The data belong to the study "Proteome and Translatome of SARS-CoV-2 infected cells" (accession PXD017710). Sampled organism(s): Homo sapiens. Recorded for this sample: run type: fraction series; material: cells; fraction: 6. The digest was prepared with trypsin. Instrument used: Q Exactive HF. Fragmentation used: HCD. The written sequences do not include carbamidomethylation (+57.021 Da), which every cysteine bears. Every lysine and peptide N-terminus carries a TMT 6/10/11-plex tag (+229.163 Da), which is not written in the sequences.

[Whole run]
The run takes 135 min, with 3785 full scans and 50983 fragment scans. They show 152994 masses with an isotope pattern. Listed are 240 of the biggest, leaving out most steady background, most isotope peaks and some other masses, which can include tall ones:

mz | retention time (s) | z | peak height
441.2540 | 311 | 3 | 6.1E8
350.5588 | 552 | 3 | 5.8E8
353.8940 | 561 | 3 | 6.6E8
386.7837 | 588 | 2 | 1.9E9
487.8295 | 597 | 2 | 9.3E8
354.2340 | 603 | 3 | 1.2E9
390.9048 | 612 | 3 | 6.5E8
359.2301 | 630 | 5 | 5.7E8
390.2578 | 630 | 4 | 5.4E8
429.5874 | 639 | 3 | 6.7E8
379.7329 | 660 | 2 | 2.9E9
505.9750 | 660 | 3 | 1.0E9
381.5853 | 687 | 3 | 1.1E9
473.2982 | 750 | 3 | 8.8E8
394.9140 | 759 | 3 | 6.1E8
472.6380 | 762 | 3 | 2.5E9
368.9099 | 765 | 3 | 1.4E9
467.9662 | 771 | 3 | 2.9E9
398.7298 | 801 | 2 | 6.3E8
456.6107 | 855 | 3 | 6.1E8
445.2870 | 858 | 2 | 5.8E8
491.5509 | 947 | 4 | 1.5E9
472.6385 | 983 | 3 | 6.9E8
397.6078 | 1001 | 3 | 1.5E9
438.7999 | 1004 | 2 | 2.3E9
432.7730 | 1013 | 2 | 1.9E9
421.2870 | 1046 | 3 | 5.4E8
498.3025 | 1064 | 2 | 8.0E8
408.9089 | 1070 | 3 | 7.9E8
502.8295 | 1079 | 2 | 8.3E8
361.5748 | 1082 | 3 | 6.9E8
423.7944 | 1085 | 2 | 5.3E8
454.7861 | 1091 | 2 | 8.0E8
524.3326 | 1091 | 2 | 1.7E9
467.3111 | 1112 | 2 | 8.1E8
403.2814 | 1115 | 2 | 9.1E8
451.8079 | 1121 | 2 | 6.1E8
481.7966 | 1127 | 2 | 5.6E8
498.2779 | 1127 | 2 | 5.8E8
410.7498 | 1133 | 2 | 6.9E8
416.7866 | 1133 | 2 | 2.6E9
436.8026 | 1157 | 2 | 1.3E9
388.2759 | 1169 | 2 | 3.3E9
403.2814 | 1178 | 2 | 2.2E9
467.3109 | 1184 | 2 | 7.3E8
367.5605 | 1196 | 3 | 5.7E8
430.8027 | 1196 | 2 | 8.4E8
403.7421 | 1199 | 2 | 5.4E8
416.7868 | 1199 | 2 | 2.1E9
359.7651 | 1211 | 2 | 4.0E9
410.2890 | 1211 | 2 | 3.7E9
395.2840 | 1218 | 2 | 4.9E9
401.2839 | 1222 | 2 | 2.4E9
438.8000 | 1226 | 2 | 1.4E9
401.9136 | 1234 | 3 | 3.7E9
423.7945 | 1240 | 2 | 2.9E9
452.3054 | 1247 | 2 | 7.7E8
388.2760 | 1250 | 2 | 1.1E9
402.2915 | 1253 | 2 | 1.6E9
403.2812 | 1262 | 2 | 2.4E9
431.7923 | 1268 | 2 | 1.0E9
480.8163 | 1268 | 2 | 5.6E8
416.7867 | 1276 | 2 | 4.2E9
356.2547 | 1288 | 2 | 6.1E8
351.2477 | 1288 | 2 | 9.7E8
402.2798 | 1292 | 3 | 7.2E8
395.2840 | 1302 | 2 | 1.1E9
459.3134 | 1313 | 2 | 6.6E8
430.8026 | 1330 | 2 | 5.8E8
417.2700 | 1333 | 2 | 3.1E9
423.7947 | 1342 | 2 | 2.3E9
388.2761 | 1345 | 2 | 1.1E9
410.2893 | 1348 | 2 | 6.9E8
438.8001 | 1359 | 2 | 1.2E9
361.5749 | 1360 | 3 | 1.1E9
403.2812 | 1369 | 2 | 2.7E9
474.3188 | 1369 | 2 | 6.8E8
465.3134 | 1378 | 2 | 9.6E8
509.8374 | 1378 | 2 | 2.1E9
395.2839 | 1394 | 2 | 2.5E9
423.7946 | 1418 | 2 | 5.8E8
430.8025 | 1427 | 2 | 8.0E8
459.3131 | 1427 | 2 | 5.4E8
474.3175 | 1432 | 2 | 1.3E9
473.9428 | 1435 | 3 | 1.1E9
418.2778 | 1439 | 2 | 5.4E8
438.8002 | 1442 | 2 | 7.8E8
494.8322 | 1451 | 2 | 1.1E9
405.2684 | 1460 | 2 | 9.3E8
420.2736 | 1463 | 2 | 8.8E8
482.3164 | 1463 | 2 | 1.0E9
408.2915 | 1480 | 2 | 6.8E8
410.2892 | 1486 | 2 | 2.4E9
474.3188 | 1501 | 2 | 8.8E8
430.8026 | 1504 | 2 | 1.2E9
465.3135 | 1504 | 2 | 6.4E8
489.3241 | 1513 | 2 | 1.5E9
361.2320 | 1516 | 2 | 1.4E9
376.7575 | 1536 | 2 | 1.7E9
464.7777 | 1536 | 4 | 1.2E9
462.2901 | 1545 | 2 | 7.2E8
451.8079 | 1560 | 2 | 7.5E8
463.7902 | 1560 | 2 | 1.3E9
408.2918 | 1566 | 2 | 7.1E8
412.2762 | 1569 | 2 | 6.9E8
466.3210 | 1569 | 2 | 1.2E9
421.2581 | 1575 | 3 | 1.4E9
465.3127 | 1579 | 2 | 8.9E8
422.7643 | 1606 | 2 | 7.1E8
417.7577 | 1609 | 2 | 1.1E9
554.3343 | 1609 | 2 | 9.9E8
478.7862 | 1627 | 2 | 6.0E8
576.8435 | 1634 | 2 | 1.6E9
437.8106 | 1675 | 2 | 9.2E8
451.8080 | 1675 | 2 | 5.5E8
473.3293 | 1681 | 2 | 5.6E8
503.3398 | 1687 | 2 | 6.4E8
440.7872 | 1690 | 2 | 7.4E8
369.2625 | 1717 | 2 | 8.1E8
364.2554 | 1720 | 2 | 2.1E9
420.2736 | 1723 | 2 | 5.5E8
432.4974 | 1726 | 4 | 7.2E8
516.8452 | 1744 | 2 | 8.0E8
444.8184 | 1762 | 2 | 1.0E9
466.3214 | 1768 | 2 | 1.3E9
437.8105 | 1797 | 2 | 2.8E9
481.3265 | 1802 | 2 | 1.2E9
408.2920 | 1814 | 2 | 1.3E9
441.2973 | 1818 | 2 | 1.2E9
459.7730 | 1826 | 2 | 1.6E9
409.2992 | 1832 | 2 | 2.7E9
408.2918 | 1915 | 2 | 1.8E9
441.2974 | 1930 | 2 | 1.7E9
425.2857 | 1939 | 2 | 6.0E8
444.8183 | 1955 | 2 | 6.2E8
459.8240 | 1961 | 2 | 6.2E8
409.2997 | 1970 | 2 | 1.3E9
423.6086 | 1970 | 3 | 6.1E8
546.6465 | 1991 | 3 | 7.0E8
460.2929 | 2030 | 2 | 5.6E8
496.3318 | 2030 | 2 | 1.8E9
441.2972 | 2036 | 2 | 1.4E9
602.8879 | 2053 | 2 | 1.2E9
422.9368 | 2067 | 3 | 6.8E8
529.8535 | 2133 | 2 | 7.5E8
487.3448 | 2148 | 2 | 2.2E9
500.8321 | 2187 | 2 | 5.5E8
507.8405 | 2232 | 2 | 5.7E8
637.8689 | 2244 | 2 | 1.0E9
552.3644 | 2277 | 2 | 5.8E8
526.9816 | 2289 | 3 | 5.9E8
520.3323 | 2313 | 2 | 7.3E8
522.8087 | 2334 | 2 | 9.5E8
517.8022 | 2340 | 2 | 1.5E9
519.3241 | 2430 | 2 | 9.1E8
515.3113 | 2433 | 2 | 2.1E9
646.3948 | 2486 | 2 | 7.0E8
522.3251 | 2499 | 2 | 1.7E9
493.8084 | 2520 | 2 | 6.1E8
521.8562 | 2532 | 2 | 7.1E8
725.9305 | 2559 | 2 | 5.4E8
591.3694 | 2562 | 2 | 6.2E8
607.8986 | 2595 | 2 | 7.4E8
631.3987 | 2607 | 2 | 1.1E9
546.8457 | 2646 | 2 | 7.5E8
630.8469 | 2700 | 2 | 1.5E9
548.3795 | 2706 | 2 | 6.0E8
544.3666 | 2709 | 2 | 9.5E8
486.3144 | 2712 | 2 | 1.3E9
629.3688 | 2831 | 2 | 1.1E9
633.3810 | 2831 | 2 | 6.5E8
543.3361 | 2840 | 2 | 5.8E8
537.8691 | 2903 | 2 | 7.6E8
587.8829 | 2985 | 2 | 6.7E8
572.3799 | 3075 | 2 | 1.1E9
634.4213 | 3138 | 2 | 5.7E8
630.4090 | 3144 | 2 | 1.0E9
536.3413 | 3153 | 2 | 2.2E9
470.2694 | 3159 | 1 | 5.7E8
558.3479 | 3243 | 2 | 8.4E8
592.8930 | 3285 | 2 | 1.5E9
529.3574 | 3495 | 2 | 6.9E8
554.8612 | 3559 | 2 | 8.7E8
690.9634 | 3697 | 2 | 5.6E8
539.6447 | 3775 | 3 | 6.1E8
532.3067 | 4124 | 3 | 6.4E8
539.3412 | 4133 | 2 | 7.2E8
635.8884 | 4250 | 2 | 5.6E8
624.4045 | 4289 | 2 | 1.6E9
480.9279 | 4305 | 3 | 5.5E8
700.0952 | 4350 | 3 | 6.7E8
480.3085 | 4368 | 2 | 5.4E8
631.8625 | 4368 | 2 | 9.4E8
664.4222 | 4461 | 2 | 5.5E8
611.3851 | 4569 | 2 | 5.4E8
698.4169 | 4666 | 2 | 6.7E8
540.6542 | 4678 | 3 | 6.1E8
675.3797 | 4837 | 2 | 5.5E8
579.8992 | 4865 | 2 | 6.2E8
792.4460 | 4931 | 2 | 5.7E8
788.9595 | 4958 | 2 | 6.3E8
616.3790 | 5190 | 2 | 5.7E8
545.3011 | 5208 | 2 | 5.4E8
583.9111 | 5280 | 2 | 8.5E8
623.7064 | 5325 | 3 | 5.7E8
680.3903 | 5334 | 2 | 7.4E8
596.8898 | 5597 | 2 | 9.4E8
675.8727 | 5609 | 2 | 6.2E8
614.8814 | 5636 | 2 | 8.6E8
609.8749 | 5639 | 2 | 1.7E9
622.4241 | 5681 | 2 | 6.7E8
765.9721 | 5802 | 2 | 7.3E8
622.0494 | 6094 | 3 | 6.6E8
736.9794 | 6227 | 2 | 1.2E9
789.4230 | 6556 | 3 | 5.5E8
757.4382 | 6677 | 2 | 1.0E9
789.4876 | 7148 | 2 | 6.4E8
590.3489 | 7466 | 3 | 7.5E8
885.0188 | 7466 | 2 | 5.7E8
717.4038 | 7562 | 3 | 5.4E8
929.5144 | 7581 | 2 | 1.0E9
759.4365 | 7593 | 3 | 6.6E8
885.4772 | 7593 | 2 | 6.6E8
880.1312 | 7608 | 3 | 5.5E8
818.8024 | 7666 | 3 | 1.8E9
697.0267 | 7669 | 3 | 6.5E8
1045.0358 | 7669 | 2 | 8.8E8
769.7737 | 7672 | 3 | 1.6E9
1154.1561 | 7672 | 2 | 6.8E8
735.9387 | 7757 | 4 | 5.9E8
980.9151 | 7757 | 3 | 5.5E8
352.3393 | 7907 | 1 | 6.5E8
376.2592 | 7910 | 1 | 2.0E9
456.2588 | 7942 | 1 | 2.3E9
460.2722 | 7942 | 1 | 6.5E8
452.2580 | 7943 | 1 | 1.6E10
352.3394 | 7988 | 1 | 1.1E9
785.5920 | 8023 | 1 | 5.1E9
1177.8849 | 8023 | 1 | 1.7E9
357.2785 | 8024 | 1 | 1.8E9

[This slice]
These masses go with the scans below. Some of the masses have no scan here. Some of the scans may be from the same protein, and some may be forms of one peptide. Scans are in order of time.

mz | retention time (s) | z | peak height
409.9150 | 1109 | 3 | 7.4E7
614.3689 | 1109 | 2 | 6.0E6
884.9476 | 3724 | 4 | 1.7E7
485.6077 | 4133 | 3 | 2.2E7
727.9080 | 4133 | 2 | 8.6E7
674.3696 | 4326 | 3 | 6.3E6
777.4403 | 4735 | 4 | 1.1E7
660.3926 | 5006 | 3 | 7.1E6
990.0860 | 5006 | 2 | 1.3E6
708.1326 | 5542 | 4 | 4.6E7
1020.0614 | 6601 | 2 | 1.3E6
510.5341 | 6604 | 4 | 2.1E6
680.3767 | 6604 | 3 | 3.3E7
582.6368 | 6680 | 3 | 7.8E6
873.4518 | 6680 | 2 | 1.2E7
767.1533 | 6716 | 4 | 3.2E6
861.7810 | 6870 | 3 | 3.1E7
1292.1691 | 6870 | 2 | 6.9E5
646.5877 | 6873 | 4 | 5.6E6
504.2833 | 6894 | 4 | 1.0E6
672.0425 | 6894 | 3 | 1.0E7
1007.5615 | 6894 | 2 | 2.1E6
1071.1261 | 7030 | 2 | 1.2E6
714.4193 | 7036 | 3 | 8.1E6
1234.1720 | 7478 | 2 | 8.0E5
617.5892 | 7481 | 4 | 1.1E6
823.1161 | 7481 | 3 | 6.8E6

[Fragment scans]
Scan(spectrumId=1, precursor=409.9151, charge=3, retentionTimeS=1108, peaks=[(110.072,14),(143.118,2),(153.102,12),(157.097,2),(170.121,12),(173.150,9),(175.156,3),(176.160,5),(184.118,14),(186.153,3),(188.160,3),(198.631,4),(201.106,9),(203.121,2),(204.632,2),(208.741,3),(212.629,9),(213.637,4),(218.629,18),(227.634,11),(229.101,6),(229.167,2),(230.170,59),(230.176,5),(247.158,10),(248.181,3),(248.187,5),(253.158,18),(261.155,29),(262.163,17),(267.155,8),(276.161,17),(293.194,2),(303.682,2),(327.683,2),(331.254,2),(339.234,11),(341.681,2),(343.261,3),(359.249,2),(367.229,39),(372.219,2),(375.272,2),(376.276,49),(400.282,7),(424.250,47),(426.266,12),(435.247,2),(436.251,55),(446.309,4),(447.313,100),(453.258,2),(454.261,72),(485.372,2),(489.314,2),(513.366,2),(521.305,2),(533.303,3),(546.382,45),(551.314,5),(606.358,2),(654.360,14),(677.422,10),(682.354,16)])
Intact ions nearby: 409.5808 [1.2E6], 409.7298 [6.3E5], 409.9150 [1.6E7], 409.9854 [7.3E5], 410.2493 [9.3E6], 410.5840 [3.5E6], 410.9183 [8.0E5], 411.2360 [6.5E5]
ID: HSPMVAK - 0.99
Explained peaks: H immonium (110.072); b1++ (184.118); int PM-CO (201.106); b2-H2O++ (218.629); b2++ (227.634); int PM (229.101); whole tag (230.170); b3-H2O++ (267.155); b3++ (276.161); a1 (339.234); b4++ (341.681); y1-NH3 (359.249); b1 (367.229); y1 (376.276); a2 (426.266); b2-H2O (436.251); y2 (447.313); b2 (454.261); b3-H2O (533.303); y3 (546.382); b3 (551.314); a4 (654.360); y4 (677.422); b4 (682.354)

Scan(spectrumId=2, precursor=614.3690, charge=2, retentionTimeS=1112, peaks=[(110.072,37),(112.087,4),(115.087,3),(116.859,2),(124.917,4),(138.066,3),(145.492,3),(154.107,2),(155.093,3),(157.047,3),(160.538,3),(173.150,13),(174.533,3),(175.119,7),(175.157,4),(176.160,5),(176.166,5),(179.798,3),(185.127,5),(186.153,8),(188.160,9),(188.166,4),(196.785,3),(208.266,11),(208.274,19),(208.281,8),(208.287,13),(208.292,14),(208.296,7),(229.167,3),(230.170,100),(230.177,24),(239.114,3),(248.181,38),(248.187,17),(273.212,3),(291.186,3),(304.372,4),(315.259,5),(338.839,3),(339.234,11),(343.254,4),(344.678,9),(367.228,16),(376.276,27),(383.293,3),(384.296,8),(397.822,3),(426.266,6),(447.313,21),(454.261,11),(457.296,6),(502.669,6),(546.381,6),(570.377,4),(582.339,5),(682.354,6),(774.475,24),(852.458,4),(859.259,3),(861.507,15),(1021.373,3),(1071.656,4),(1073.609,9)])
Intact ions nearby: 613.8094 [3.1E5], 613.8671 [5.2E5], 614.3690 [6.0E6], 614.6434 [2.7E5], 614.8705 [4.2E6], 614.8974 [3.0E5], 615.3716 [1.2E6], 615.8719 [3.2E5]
Same neutral mass as scan 1, in a different charge state and at about the same time. Recurring here: that scan's b1, b2, b4, y1, y2 and y3.
ID: HSPMVAK - 0.95
Explained peaks: H immonium (110.072); whole tag (230.170); a1 (339.234); b1 (367.228); y1 (376.276); a2 (426.266); y2 (447.313); b2 (454.261); y3 (546.381); b4 (682.354); y5 (774.475); b6 (852.458); y6 (861.507)

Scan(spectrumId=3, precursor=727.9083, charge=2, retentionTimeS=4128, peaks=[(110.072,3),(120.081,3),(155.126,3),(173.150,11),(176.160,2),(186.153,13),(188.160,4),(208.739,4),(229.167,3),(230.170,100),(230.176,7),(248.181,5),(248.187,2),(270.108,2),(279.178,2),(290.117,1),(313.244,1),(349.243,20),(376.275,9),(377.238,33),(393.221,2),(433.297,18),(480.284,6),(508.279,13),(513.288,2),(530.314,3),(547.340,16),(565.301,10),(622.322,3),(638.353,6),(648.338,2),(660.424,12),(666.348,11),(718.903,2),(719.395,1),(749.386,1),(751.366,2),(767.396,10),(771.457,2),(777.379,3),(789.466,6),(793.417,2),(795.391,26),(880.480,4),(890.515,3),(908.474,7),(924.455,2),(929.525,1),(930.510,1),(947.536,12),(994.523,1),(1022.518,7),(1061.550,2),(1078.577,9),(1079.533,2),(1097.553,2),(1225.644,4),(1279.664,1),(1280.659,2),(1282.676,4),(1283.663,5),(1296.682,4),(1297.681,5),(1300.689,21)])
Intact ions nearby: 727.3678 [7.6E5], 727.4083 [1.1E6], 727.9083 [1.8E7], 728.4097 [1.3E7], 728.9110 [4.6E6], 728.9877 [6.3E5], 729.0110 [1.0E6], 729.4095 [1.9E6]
ID: FMGTELNGK - 0.99
Explained peaks: F immonium (120.081); whole tag (230.170); int MGT (290.117); a1 (349.243); y1 (376.275); b1 (377.238); y2 (433.297); a2 (480.284); b2 (508.279); y3-NH3 (530.314); y3 (547.340); b3 (565.301); a4 (638.353); b4-H2O (648.338); y4 (660.424); b4 (666.348); precursor-H2O++ (718.903); precursor-NH3++ (719.395); a5 (767.396); y5-H2O (771.457); b5-H2O (777.379); y5 (789.466); b5 (795.391); a6 (880.480); y6 (890.515); b6 (908.474); y7-H2O (929.525); y7-NH3 (930.510); y7 (947.536); a7 (994.523); b7 (1022.518); y8-NH3 (1061.550); y8 (1078.577); b8 (1079.533)

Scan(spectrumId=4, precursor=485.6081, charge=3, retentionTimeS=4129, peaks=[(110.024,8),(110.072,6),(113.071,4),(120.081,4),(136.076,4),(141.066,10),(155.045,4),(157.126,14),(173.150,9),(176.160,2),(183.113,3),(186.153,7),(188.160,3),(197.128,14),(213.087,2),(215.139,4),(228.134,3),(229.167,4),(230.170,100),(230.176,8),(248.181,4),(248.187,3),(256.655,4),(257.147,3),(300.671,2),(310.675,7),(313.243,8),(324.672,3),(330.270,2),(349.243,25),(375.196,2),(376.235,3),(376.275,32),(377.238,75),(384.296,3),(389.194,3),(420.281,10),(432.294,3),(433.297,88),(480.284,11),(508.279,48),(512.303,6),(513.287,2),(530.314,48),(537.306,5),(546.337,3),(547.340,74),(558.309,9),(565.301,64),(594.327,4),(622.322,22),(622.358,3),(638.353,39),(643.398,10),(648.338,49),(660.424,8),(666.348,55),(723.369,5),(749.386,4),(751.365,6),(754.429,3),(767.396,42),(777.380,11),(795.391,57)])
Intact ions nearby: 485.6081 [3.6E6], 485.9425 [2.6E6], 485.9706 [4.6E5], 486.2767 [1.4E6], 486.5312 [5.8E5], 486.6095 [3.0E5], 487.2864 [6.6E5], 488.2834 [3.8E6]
The same neutral mass as scan 3, at another charge and at about the same time. Recurring here: that scan's b2, b3, b4, b5, y1, y2, y3 and y4.
ID: FMGTELNGK - 0.99
Explained peaks: F immonium (120.081); int LN (228.134); whole tag (230.170); a1 (349.243); y1 (376.275); b1 (377.238); y2 (433.297); a2 (480.284); b2 (508.279); y3-NH3 (530.314); a3 (537.306); y3 (547.340); b3 (565.301); a4 (638.353); y4-NH3 (643.398); b4-H2O (648.338); y4 (660.424); b4 (666.348); a5 (767.396); b5-H2O (777.380); b5 (795.391)

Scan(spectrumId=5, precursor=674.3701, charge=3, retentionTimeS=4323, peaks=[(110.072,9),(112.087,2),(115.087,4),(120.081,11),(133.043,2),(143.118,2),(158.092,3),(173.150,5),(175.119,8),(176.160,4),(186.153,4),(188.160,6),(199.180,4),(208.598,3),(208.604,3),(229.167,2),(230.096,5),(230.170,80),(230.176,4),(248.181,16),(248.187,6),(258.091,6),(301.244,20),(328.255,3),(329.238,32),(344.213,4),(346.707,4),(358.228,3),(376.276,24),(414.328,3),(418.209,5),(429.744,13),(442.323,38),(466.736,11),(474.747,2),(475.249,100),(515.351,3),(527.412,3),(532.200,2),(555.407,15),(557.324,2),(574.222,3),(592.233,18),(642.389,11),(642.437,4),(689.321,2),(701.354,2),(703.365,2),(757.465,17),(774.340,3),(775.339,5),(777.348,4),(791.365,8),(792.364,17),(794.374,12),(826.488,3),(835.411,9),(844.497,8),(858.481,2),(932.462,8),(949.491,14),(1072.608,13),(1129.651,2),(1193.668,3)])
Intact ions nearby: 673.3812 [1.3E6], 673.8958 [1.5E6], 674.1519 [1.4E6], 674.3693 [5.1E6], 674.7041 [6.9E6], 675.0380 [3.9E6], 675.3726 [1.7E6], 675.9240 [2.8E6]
ID: VLISDSLDPCCRK - 0.99
Explained peaks: R-NH3 immonium (112.087); C(cam) immonium (133.043); int PC-CO (230.096); whole tag (230.170); int PC (258.091); a1 (301.244); b1 (329.238); y3++ (346.707); y1 (376.276); a2 (414.328); y4-NH3++ (418.209); b2 (442.323); y5-NH3++ (466.736); y5++ (475.249); y2-NH3 (515.351); a3 (527.412); b3 (555.407); int PCCR (574.222); b4 (642.437); b5 (757.465); b6-H2O (826.488); y4-NH3 (835.411); b6 (844.497); y5-NH3 (932.462); y5 (949.491); b8 (1072.608)

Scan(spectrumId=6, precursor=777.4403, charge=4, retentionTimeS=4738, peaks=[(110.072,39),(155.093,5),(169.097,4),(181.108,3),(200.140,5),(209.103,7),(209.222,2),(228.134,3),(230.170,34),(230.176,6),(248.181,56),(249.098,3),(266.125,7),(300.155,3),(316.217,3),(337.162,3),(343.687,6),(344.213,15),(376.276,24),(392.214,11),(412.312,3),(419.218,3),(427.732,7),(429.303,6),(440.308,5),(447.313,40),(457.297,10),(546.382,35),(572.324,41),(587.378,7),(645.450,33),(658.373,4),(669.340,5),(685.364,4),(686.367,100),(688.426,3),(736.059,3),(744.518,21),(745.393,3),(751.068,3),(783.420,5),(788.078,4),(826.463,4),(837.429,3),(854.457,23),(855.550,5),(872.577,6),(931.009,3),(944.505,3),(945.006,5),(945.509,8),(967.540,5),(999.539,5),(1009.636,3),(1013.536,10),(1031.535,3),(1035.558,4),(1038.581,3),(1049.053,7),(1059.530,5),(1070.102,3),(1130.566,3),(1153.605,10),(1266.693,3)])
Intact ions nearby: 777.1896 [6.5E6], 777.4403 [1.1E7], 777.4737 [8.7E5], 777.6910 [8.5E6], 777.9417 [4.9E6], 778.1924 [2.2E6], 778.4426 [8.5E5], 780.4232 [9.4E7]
ID: unidentified

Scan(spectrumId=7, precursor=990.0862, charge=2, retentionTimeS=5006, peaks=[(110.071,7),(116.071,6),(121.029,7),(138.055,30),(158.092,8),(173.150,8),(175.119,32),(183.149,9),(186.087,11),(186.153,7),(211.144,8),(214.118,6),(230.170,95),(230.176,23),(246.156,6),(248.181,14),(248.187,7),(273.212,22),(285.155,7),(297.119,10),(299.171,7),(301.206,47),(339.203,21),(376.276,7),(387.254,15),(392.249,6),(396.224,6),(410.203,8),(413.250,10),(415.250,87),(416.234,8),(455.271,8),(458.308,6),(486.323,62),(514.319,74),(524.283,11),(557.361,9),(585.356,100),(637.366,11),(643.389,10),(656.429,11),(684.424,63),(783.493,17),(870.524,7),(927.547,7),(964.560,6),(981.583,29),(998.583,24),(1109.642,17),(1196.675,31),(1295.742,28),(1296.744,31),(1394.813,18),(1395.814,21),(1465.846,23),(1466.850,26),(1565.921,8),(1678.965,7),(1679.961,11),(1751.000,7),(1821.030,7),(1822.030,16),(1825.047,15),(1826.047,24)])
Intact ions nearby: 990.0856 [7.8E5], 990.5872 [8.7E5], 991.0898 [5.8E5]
ID: ANVAVVSGAPLQGQLVAR - 0.99
Explained peaks: y1-NH3 (158.092); y1 (175.119); int PL-CO (183.149); int QG (186.087); int PL (211.144); int NV (214.118); whole tag (230.170); y2 (246.156); a1 (273.212); int NVA (285.155); int LQG (299.171); b1 (301.206); int PLQ (339.203); a2 (387.254); int PLQG (396.224); b2 (415.250); y4 (458.308); a3 (486.323); b3 (514.319); int PLQGQ (524.283); a4 (557.361); b4 (585.356); int PLQGQL (637.366); y6 (643.389); a5 (656.429); b5 (684.424); b6 (783.493); b7 (870.524); b8 (927.547); y9-NH3 (964.560); y9 (981.583); b9 (998.583); y11 (1109.642); y12 (1196.675); y13 (1295.742); y13 13C (1296.744); y14 (1394.813); y14 13C (1395.814); y15 (1465.846); y15 13C (1466.850); y17 (1678.965); y17 13C (1679.961)

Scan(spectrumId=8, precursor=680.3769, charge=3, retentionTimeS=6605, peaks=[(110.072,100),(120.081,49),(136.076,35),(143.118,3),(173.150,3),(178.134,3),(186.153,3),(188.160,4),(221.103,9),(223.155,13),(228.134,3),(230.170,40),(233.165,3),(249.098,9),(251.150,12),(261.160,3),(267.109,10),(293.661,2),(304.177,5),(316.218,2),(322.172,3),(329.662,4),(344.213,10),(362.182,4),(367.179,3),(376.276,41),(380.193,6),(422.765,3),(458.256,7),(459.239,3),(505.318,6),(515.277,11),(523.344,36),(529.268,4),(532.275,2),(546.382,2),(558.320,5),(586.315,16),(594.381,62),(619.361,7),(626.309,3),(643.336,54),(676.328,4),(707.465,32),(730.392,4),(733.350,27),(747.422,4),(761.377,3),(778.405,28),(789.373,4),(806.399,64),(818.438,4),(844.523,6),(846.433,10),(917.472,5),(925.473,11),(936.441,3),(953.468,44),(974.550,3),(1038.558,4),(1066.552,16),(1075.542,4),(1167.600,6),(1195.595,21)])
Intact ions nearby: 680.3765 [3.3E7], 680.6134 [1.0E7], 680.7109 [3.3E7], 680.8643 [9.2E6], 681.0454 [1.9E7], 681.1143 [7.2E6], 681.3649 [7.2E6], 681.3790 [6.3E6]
ID: NNGAGYFLEHLAFK - 0.99
Explained peaks: H immonium (110.072); F immonium (120.081); Y immonium (136.076); int HL-CO (223.155); whole tag (230.170); int FL-CO (233.165); int EH-H2O (249.098); int HL (251.150); int FL (261.160); int EH (267.109); a1 (316.218); b1 (344.213); int LEH-H2O (362.182); y1 (376.276); int LEH (380.193); y5++ (422.765); b2 (458.256); b3 (515.277); y2 (523.344); a4 (558.320); b4 (586.315); y3 (594.381); b5-NH3 (626.309); b5 (643.336); y4 (707.465); a6 (778.405); b6-NH3 (789.373); b6 (806.399); y5 (844.523); a7 (925.473); b7-NH3 (936.441); b7 (953.468); a8 (1038.558); b8 (1066.552); a9 (1167.600); b9 (1195.595)

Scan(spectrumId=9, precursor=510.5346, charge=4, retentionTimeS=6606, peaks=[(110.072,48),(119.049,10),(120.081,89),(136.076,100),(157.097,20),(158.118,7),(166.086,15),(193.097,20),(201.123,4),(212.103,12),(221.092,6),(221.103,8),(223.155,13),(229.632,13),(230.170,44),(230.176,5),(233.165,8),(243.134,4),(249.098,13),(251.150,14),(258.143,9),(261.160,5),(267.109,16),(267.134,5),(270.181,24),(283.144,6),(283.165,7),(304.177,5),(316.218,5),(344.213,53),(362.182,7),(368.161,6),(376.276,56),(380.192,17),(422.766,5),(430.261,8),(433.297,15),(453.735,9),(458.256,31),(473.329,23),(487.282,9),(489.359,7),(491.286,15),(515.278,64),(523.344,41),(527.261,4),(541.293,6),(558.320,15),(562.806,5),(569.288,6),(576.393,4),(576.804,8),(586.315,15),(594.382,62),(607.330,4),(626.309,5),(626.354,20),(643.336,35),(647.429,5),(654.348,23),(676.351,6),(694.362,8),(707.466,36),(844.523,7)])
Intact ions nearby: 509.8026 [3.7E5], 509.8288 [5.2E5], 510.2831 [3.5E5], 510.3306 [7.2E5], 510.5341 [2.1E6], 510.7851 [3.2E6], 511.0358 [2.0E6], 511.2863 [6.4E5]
The same neutral mass as scan 8, in a different charge state and at about the same time. Shared peaks include that scan's b4, b5, y1, y2, y3, y4, y5 and y5++.
ID: NNGAGYFLEHLAFK - 0.99
Explained peaks: H immonium (110.072); F immonium (120.081); Y immonium (136.076); int GY-CO (193.097); int GY (221.092); int HL-CO (223.155); whole tag (230.170); int FL-CO (233.165); int LE (243.134); int EH-H2O (249.098); int HL (251.150); int FL (261.160); int EH (267.109); a1 (316.218); b1 (344.213); int LEH-H2O (362.182); int GYF (368.161); y1 (376.276); int LEH (380.192); y5++ (422.766); a2 (430.261); b2 (458.256); y6++ (487.282); b3 (515.278); y2 (523.344); int FLEH (527.261); a4 (558.320); b4-NH3 (569.288); b4 (586.315); y3 (594.382); b5-NH3 (626.309); b5 (643.336); y4 (707.466); y5 (844.523)

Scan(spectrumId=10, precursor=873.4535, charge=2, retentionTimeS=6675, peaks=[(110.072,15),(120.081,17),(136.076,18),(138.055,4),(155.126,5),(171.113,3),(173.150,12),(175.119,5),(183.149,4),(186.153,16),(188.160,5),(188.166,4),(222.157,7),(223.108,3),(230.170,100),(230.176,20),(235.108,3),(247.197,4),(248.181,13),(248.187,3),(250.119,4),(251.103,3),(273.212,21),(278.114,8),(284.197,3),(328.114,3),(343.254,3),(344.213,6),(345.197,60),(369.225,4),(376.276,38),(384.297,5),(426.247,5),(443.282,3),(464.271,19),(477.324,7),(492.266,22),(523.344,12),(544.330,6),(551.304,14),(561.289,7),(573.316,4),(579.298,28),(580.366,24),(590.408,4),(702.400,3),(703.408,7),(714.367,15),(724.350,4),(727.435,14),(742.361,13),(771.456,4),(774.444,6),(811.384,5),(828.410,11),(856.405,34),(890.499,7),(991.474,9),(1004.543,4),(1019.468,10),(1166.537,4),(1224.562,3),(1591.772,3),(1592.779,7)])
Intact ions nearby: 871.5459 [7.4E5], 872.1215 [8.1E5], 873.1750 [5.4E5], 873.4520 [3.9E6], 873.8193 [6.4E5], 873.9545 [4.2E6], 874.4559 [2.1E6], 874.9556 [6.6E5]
ID: DFSYNYFGFK - 0.99
Explained peaks: F immonium (120.081); Y immonium (136.076); int SY-CO (223.108); whole tag (230.170); int FS (235.108); int YN-CO (250.119); int SY (251.103); int YN (278.114); b1 (345.197); y1 (376.276); a2 (464.271); b2 (492.266); y2 (523.344); a3 (551.304); b3-H2O (561.289); b3 (579.298); y3 (580.366); a4 (714.367); b4-H2O (724.350); y4 (727.435); b4 (742.361); a5 (828.410); b5 (856.405); y5 (890.499); a6 (991.474); y6 (1004.543); b6 (1019.468); b7 (1166.537)

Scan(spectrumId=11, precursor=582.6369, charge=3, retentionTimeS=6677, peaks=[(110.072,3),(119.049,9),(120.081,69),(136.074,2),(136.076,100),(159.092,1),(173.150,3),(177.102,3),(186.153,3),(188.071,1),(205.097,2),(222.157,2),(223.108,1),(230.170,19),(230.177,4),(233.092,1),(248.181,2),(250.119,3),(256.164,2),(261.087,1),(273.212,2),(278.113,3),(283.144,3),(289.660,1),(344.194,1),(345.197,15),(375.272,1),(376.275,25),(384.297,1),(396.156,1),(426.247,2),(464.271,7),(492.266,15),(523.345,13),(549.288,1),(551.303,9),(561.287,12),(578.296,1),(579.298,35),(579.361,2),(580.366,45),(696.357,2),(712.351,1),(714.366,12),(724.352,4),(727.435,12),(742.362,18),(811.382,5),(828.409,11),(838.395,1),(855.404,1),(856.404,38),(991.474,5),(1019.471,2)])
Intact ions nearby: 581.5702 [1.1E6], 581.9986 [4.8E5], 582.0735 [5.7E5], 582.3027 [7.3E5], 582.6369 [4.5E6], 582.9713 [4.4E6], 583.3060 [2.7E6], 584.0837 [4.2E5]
The same neutral mass as scan 10, in a different charge state and at about the same time. Shared peaks include that scan's b3, b4, b5, b6, y1, y2, y3 and y4.
ID: DFSYNYFGFK - 0.99
Explained peaks: F immonium (120.081); Y immonium (136.076); int FG-CO (177.102); int FG (205.097); whole tag (230.170); int YN-CO (250.119); int YN (278.113); b1 (345.197); y1 (376.275); a2 (464.271); b2 (492.266); y2 (523.345); a3 (551.303); b3-H2O (561.287); b3 (579.298); y3 (580.366); a4 (714.366); b4-H2O (724.352); y4 (727.435); b4 (742.362); a5 (828.409); b5-H2O (838.395); b5 (856.404); a6 (991.474); b6 (1019.471)

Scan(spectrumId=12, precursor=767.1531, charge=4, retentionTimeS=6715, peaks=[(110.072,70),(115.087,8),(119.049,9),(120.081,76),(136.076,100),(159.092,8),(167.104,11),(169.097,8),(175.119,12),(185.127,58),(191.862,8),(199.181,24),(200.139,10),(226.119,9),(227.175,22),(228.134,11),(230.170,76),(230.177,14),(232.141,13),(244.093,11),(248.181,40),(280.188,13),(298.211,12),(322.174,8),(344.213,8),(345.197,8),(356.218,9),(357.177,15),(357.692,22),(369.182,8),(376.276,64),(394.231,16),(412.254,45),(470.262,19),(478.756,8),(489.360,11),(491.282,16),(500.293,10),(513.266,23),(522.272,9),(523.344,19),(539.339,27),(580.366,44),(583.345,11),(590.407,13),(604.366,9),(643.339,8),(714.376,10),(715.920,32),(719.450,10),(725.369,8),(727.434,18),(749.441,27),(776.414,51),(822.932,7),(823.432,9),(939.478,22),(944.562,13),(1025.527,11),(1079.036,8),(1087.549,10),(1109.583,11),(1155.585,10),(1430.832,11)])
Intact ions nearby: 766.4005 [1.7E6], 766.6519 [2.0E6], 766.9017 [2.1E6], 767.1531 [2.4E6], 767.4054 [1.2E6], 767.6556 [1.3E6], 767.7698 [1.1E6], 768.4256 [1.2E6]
ID: DRLNSAIIYDRDFSYNYFGFK via the M+3 peak - 0.90
Explained peaks: F immonium (120.081); Y immonium (136.076); whole tag (230.170); int AII (298.211); b1 (345.197); y1 (376.276); b7++ (500.293); y2 (523.344); y3 (580.366); y4 (727.434); b12-NH3++ (822.932); b12-NH3++ 13C (823.432)
Probable co-eluting peptide: NFIGDYIGMEEHPELQQFVGKR [z=4] - y1 (175.119); b2 (491.282); b3 (604.366); b5 (776.414); b6 (939.478); b8 (1109.583); y10 (1430.832)

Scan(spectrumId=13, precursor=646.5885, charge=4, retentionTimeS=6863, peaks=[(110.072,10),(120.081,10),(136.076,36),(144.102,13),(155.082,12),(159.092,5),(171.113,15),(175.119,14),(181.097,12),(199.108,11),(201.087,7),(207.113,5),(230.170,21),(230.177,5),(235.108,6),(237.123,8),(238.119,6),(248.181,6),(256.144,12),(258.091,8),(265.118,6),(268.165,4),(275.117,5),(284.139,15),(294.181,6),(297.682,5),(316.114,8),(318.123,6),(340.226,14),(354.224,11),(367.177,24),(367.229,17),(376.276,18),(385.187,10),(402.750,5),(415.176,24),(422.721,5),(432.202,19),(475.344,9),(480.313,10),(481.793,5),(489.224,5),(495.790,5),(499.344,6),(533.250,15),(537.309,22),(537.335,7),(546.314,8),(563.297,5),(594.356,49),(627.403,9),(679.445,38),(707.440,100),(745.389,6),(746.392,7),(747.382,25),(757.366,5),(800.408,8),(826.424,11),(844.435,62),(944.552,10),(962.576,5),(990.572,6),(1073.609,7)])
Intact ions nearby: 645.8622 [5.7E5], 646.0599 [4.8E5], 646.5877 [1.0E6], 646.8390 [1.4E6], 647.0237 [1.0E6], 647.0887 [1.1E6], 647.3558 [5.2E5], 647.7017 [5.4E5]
ID: HLGGIPWTYAEDAVPTLTPCR - 0.99
Explained peaks: H immonium (110.072); Y immonium (136.076); W immonium (159.092); int LG (171.113); y1 (175.119); int PT-H2O (181.097); int PT (199.108); int AE (201.087); int YA-CO (207.113); whole tag (230.170); int YA (235.108); int TY-CO (237.123); int PW-CO (256.144); int PC (258.091); int TY (265.118); int GIP (268.165); int PW (284.139); b4++ (297.682); int AED (316.114); y2-NH3 (318.123); b5++ (354.224); int PWT-H2O (367.177); b1 (367.229); int PWT (385.187); b6++ (402.750); y3-NH3 (415.176); y7++ (422.721); y3 (432.202); b2 (480.313); b7++ (495.790); y4 (533.250); b8-H2O++ (537.309); b3 (537.335); b8++ (546.314); b4 (594.356); a5 (679.445); b5 (707.440); y6 (747.382); y7-H2O (826.424); y7 (844.435); a7 (962.576); b7 (990.572); b8-H2O (1073.609)

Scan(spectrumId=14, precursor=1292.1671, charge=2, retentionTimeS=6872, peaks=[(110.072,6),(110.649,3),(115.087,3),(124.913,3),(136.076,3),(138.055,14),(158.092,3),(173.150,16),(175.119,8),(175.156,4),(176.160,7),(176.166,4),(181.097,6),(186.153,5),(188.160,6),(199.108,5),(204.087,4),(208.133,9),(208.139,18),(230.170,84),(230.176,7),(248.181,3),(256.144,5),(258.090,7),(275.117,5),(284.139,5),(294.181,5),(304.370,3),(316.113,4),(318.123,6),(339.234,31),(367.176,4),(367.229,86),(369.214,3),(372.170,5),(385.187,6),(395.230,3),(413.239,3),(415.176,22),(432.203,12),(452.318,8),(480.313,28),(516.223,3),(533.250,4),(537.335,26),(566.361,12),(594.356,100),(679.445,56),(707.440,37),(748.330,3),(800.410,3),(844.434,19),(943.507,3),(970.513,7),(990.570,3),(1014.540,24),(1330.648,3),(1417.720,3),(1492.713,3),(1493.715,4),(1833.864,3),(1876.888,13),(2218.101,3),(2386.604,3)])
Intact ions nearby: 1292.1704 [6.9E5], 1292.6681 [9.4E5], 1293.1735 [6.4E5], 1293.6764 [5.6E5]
The same neutral mass as scan 13, at another charge and at about the same time. Recurring here: scan 13's b3, b4, b5, b7, y1, y3, y4 and y7.
ID: HLGGIPWTYAEDAVPTLTPCR - 0.99
Explained peaks: H immonium (110.072); Y immonium (136.076); y1-NH3 (158.092); y1 (175.119); int PT-H2O (181.097); int PT (199.108); whole tag (230.170); int PW-CO (256.144); int PC (258.090); int PW (284.139); int AED (316.113); y2-NH3 (318.123); a1 (339.234); int PWT-H2O (367.176); b1 (367.229); int AVPT (369.214); int PWT (385.187); int PTLT (413.239); y3-NH3 (415.176); y3 (432.203); a2 (452.318); b2 (480.313); y4-NH3 (516.223); y4 (533.250); b3 (537.335); a4 (566.361); b4 (594.356); a5 (679.445); b5 (707.440); int PWTYAE (748.330); y7 (844.434); y8 (943.507); b7 (990.570); y9 (1014.540); y13 (1492.713); y13 13C (1493.715); y16 (1876.888)

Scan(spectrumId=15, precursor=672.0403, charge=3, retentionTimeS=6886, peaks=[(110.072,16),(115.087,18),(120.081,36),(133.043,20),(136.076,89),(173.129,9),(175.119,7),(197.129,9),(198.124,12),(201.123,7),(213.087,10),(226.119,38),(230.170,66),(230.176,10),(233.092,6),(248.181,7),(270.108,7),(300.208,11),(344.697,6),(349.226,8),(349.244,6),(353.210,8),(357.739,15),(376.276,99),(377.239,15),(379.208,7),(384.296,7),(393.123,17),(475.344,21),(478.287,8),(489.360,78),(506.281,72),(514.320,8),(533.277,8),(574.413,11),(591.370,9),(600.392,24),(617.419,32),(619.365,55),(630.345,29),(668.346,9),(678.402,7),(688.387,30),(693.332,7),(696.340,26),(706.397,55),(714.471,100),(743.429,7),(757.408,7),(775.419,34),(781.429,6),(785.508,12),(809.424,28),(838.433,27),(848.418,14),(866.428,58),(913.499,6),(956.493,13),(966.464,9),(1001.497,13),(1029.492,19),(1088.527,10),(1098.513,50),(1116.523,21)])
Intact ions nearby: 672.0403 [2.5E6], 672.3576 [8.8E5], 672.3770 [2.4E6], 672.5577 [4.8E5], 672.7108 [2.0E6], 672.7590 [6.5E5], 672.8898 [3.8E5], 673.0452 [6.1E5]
ID: FELSCYSLAPQIK - 0.99
Explained peaks: F immonium (120.081); C(cam) immonium (133.043); Y immonium (136.076); int LS-CO (173.129); int PQ-CO (198.124); int LS (201.123); int PQ (226.119); whole tag (230.170); y4-NH3++ (349.226); a1 (349.244); y4++ (357.739); y1 (376.276); b1 (377.239); a2 (478.287); y2 (489.360); b2 (506.281); a3 (591.370); y3-NH3 (600.392); y3 (617.419); b3 (619.365); a4 (678.402); b4-H2O (688.387); b4 (706.397); y4 (714.471); y5 (785.508); a5 (838.433); b5-H2O (848.418); b5 (866.428); a6 (1001.497); b6 (1029.492); a7 (1088.527); b7-H2O (1098.513); b7 (1116.523)

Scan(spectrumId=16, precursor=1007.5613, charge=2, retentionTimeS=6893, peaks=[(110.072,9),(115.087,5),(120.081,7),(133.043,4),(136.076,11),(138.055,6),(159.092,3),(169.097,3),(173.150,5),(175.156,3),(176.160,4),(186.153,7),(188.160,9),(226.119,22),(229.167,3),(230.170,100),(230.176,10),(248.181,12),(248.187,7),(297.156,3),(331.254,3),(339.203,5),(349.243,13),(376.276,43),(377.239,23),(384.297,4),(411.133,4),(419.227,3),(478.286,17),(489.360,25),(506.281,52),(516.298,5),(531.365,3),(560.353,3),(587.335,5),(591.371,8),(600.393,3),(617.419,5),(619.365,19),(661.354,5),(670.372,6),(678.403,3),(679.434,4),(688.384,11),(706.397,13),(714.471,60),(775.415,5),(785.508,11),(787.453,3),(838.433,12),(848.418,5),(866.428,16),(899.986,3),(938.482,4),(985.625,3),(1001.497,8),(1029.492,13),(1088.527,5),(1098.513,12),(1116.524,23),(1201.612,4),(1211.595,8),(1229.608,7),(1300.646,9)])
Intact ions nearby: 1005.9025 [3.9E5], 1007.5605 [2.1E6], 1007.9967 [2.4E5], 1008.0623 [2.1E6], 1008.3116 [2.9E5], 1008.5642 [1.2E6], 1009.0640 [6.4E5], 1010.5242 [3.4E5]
The same neutral mass as scan 15, at another charge and at about the same time. Shared peaks include scan 15's b5, b6, b7, y1, y2, y3, y4 and y5.
ID: FELSCYSLAPQIK - 0.99
Explained peaks: F immonium (120.081); C(cam) immonium (133.043); Y immonium (136.076); int AP (169.097); int PQ (226.119); whole tag (230.170); int APQ (297.156); int PQI (339.203); a1 (349.243); y1 (376.276); b1 (377.239); int SCY (411.133); a2 (478.286); y2 (489.360); b2 (506.281); a3 (591.371); y3-NH3 (600.393); y3 (617.419); b3 (619.365); a4 (678.403); b4-H2O (688.384); b4 (706.397); y4 (714.471); y5 (785.508); a5 (838.433); b5-H2O (848.418); b5 (866.428); y7 (985.625); a6 (1001.497); b6 (1029.492); a7 (1088.527); b7-H2O (1098.513); b7 (1116.524); a8 (1201.612); b8-H2O (1211.595); b8 (1229.608); b9 (1300.646)

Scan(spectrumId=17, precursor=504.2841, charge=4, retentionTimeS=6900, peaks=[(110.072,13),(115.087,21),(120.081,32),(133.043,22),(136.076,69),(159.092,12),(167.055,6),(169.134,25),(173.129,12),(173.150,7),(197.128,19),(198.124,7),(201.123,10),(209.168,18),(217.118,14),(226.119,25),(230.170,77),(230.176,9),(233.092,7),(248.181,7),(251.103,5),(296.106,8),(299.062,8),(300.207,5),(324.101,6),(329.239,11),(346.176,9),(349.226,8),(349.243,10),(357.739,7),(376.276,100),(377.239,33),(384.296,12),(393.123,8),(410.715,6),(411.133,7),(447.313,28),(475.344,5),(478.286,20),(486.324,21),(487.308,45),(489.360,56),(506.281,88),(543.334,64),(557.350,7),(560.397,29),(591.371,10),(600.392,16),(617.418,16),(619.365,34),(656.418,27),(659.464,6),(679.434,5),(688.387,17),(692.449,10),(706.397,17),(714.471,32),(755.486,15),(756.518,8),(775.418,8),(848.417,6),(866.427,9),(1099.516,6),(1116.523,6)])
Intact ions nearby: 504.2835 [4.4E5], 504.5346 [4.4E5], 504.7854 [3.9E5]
The same neutral mass as scan 16, at another charge and at about the same time. Recurring here: that scan's b3, b4, b5, b7, y1, y2, y3 and y4.
ID: FELSCYSLAPQIK - 0.99
Explained peaks: F immonium (120.081); C(cam) immonium (133.043); Y immonium (136.076); int LS-CO (173.129); int PQ-CO (198.124); int LS (201.123); int PQ (226.119); whole tag (230.170); int YS-H2O (233.092); int YS (251.103); int CY-CO (296.106); int CY (324.101); y4-NH3++ (349.226); a1 (349.243); y4++ (357.739); y1 (376.276); b1 (377.239); int SCY-H2O (393.123); int SCY (411.133); a2 (478.286); y2 (489.360); b2 (506.281); a3 (591.371); y3-NH3 (600.392); y3 (617.418); b3 (619.365); b4-H2O (688.387); b4 (706.397); y4 (714.471); b5-H2O (848.417); b5 (866.427); b7 (1116.523)

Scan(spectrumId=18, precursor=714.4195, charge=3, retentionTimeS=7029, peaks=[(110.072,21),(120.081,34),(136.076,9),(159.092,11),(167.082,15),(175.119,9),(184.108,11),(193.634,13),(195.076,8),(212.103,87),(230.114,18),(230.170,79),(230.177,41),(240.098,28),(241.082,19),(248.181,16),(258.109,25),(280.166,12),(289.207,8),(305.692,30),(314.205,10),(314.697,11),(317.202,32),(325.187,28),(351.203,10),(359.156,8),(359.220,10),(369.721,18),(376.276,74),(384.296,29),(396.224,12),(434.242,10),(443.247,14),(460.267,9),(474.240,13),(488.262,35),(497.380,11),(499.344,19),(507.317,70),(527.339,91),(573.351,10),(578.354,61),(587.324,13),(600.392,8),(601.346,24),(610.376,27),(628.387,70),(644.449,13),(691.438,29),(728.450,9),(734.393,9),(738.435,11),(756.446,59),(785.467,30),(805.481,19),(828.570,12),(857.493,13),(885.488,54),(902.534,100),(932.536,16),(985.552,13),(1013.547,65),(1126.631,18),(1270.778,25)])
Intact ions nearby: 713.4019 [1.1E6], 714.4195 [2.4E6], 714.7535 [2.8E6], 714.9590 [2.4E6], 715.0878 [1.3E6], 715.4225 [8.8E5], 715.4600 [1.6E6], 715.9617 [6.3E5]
ID: SPLTQEQLIPNLAMK - 0.99
Explained peaks: int PN-CO (184.108); int PN (212.103); int TQ (230.114); whole tag (230.170); int QE-H2O (240.098); int QE (258.109); a1 (289.207); b1 (317.202); int IPN (325.187); int TQE (359.156); y1 (376.276); int PNLA (396.224); a3 (499.344); y2 (507.317); b3 (527.339); y3 (578.354); a4 (600.392); b4-H2O (610.376); b4 (628.387); y4 (691.438); a5 (728.450); b5-H2O (738.435); b5 (756.446); y5 (805.481); a6 (857.493); b6 (885.488); y6 (902.534); a7 (985.552); b7 (1013.547); b8 (1126.631)

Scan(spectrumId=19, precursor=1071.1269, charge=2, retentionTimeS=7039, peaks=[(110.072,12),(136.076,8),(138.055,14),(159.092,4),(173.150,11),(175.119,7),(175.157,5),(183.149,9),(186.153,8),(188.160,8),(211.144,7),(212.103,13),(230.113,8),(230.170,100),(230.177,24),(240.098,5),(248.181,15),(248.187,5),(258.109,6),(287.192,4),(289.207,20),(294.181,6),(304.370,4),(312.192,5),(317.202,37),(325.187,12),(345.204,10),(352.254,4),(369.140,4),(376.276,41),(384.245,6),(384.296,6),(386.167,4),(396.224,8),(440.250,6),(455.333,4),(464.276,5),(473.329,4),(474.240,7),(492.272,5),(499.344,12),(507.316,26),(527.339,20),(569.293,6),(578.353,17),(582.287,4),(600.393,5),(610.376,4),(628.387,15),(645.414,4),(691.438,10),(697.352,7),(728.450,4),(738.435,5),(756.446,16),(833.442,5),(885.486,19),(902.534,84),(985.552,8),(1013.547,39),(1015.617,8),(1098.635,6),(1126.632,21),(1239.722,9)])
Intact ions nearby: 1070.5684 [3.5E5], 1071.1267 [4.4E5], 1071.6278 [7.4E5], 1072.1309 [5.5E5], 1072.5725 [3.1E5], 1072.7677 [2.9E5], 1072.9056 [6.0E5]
The same neutral mass as scan 18, at another charge and at about the same time. The peaks in common include that scan's b6, b7, b8, y1, y2, y3, y4 and y6.
ID: SPLTQEQLIPNLAMK - 0.99
Explained peaks: int PL-CO (183.149); int PL (211.144); int PN (212.103); int TQ (230.113); whole tag (230.170); int QE-H2O (240.098); int QE (258.109); a1 (289.207); int PLT-H2O (294.181); int PLT (312.192); b1 (317.202); int IPN (325.187); y1 (376.276); int QEQ (386.167); int PNLA (396.224); int PLTQ (440.250); a3 (499.344); y2 (507.316); b3 (527.339); int PLTQE (569.293); y3 (578.353); a4 (600.393); b4-H2O (610.376); b4 (628.387); y4 (691.438); int PLTQEQ (697.352); a5 (728.450); b5-H2O (738.435); b5 (756.446); b6 (885.486); y6 (902.534); a7 (985.552); b7 (1013.547); y7 (1015.617); a8 (1098.635); b8 (1126.632); b9 (1239.722)

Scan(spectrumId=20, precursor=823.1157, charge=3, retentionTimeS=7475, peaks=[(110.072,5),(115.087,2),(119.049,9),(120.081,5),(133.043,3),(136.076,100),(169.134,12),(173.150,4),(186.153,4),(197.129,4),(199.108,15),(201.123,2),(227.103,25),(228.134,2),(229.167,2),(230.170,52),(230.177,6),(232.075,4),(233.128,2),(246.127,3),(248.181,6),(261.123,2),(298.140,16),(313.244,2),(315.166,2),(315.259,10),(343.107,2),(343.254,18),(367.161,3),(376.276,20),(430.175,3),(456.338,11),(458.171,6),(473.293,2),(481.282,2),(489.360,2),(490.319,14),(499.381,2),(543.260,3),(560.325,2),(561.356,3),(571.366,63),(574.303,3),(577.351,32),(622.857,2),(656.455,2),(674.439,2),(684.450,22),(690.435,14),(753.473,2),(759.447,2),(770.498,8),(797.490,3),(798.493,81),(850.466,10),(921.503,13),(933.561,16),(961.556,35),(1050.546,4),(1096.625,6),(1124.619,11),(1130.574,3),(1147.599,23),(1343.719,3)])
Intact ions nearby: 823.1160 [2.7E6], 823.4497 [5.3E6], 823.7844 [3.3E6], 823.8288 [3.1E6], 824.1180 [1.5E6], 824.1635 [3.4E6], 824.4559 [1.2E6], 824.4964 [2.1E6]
ID: IIDINYYPVPEACLSNK - 0.99
Explained peaks: C(cam) immonium (133.043); Y immonium (136.076); int PV-CO (169.134); int PV (197.129); int PE-CO (199.108); int LS (201.123); int PE (227.103); int IN (228.134); whole tag (230.170); int AC (232.075); int YP-CO (233.128); int YP (261.123); int PEA (298.140); int LSN (315.166); a1 (315.259); b1 (343.254); y1 (376.276); b2 (456.338); int PEAC (458.171); y2-NH3 (473.293); y2 (490.319); y3-NH3 (560.325); b3 (571.366); y8++ (574.303); y3 (577.351); a4 (656.455); b4 (684.450); y4 (690.435); a5 (770.498); b5 (798.493); y5 (850.466); y6 (921.503); a6 (933.561); b6 (961.556); y7 (1050.546); a7 (1096.625); b7 (1124.619); y8-NH3 (1130.574); y8 (1147.599); y10 (1343.719)

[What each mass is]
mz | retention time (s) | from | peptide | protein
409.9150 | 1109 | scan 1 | HSPMVAK | RRM1
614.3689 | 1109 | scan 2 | HSPMVAK | RRM1
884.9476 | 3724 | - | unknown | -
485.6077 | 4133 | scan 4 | FMGTELNGK | PHGDH
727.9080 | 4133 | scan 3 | FMGTELNGK | PHGDH
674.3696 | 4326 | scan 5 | VLISDSLDPCCRK | PHGDH
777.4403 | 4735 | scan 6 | unknown | -
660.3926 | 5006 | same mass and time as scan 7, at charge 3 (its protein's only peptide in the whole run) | ANVAVVSGAPLQGQLVAR | SDCBP (rests on one peptide)
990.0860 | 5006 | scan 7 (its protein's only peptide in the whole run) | ANVAVVSGAPLQGQLVAR | SDCBP (rests on one peptide)
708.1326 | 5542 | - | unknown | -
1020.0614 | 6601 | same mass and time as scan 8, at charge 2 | NNGAGYFLEHLAFK | UQCRC1
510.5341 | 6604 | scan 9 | NNGAGYFLEHLAFK | UQCRC1
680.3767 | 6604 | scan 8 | NNGAGYFLEHLAFK | UQCRC1
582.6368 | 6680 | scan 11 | DFSYNYFGFK | RRM1
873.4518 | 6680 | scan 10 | DFSYNYFGFK | RRM1
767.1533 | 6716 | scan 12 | DRLNSAIIYDRDFSYNYFGFK via the M+3 peak | RRM1
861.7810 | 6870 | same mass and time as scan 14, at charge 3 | HLGGIPWTYAEDAVPTLTPCR | UQCRC1
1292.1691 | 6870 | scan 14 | HLGGIPWTYAEDAVPTLTPCR | UQCRC1
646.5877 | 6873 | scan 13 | HLGGIPWTYAEDAVPTLTPCR | UQCRC1
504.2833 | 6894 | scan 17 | FELSCYSLAPQIK | ASS1
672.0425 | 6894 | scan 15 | FELSCYSLAPQIK | ASS1
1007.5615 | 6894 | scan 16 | FELSCYSLAPQIK | ASS1
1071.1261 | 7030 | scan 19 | SPLTQEQLIPNLAMK | STUB1
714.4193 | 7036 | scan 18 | SPLTQEQLIPNLAMK | STUB1
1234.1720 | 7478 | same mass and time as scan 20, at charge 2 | IIDINYYPVPEACLSNK | RRM1
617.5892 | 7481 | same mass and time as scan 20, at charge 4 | IIDINYYPVPEACLSNK | RRM1
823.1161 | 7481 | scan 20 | IIDINYYPVPEACLSNK | RRM1

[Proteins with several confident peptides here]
- Scans 1, 2, 10, 11, 12 and 20: 4 peptides of Ribonucleoside-diphosphate reductase large subunit (RRM1, P23921). These scans cover residues 112-118, 129-149 and 480-496 of its 792 residues.
- Scans 3, 4 and 5: 2 peptides of D-3-phosphoglycerate dehydrogenase (PHGDH, O43175). These scans cover residues 9-21 and 138-146 of its 533 residues.
- Scans 8, 9, 13 and 14: 2 peptides of Cytochrome b-c1 complex subunit 1, mitochondrial (UQCRC1, P31930). These scans cover residues 86-99 and 249-269 of its 480 residues.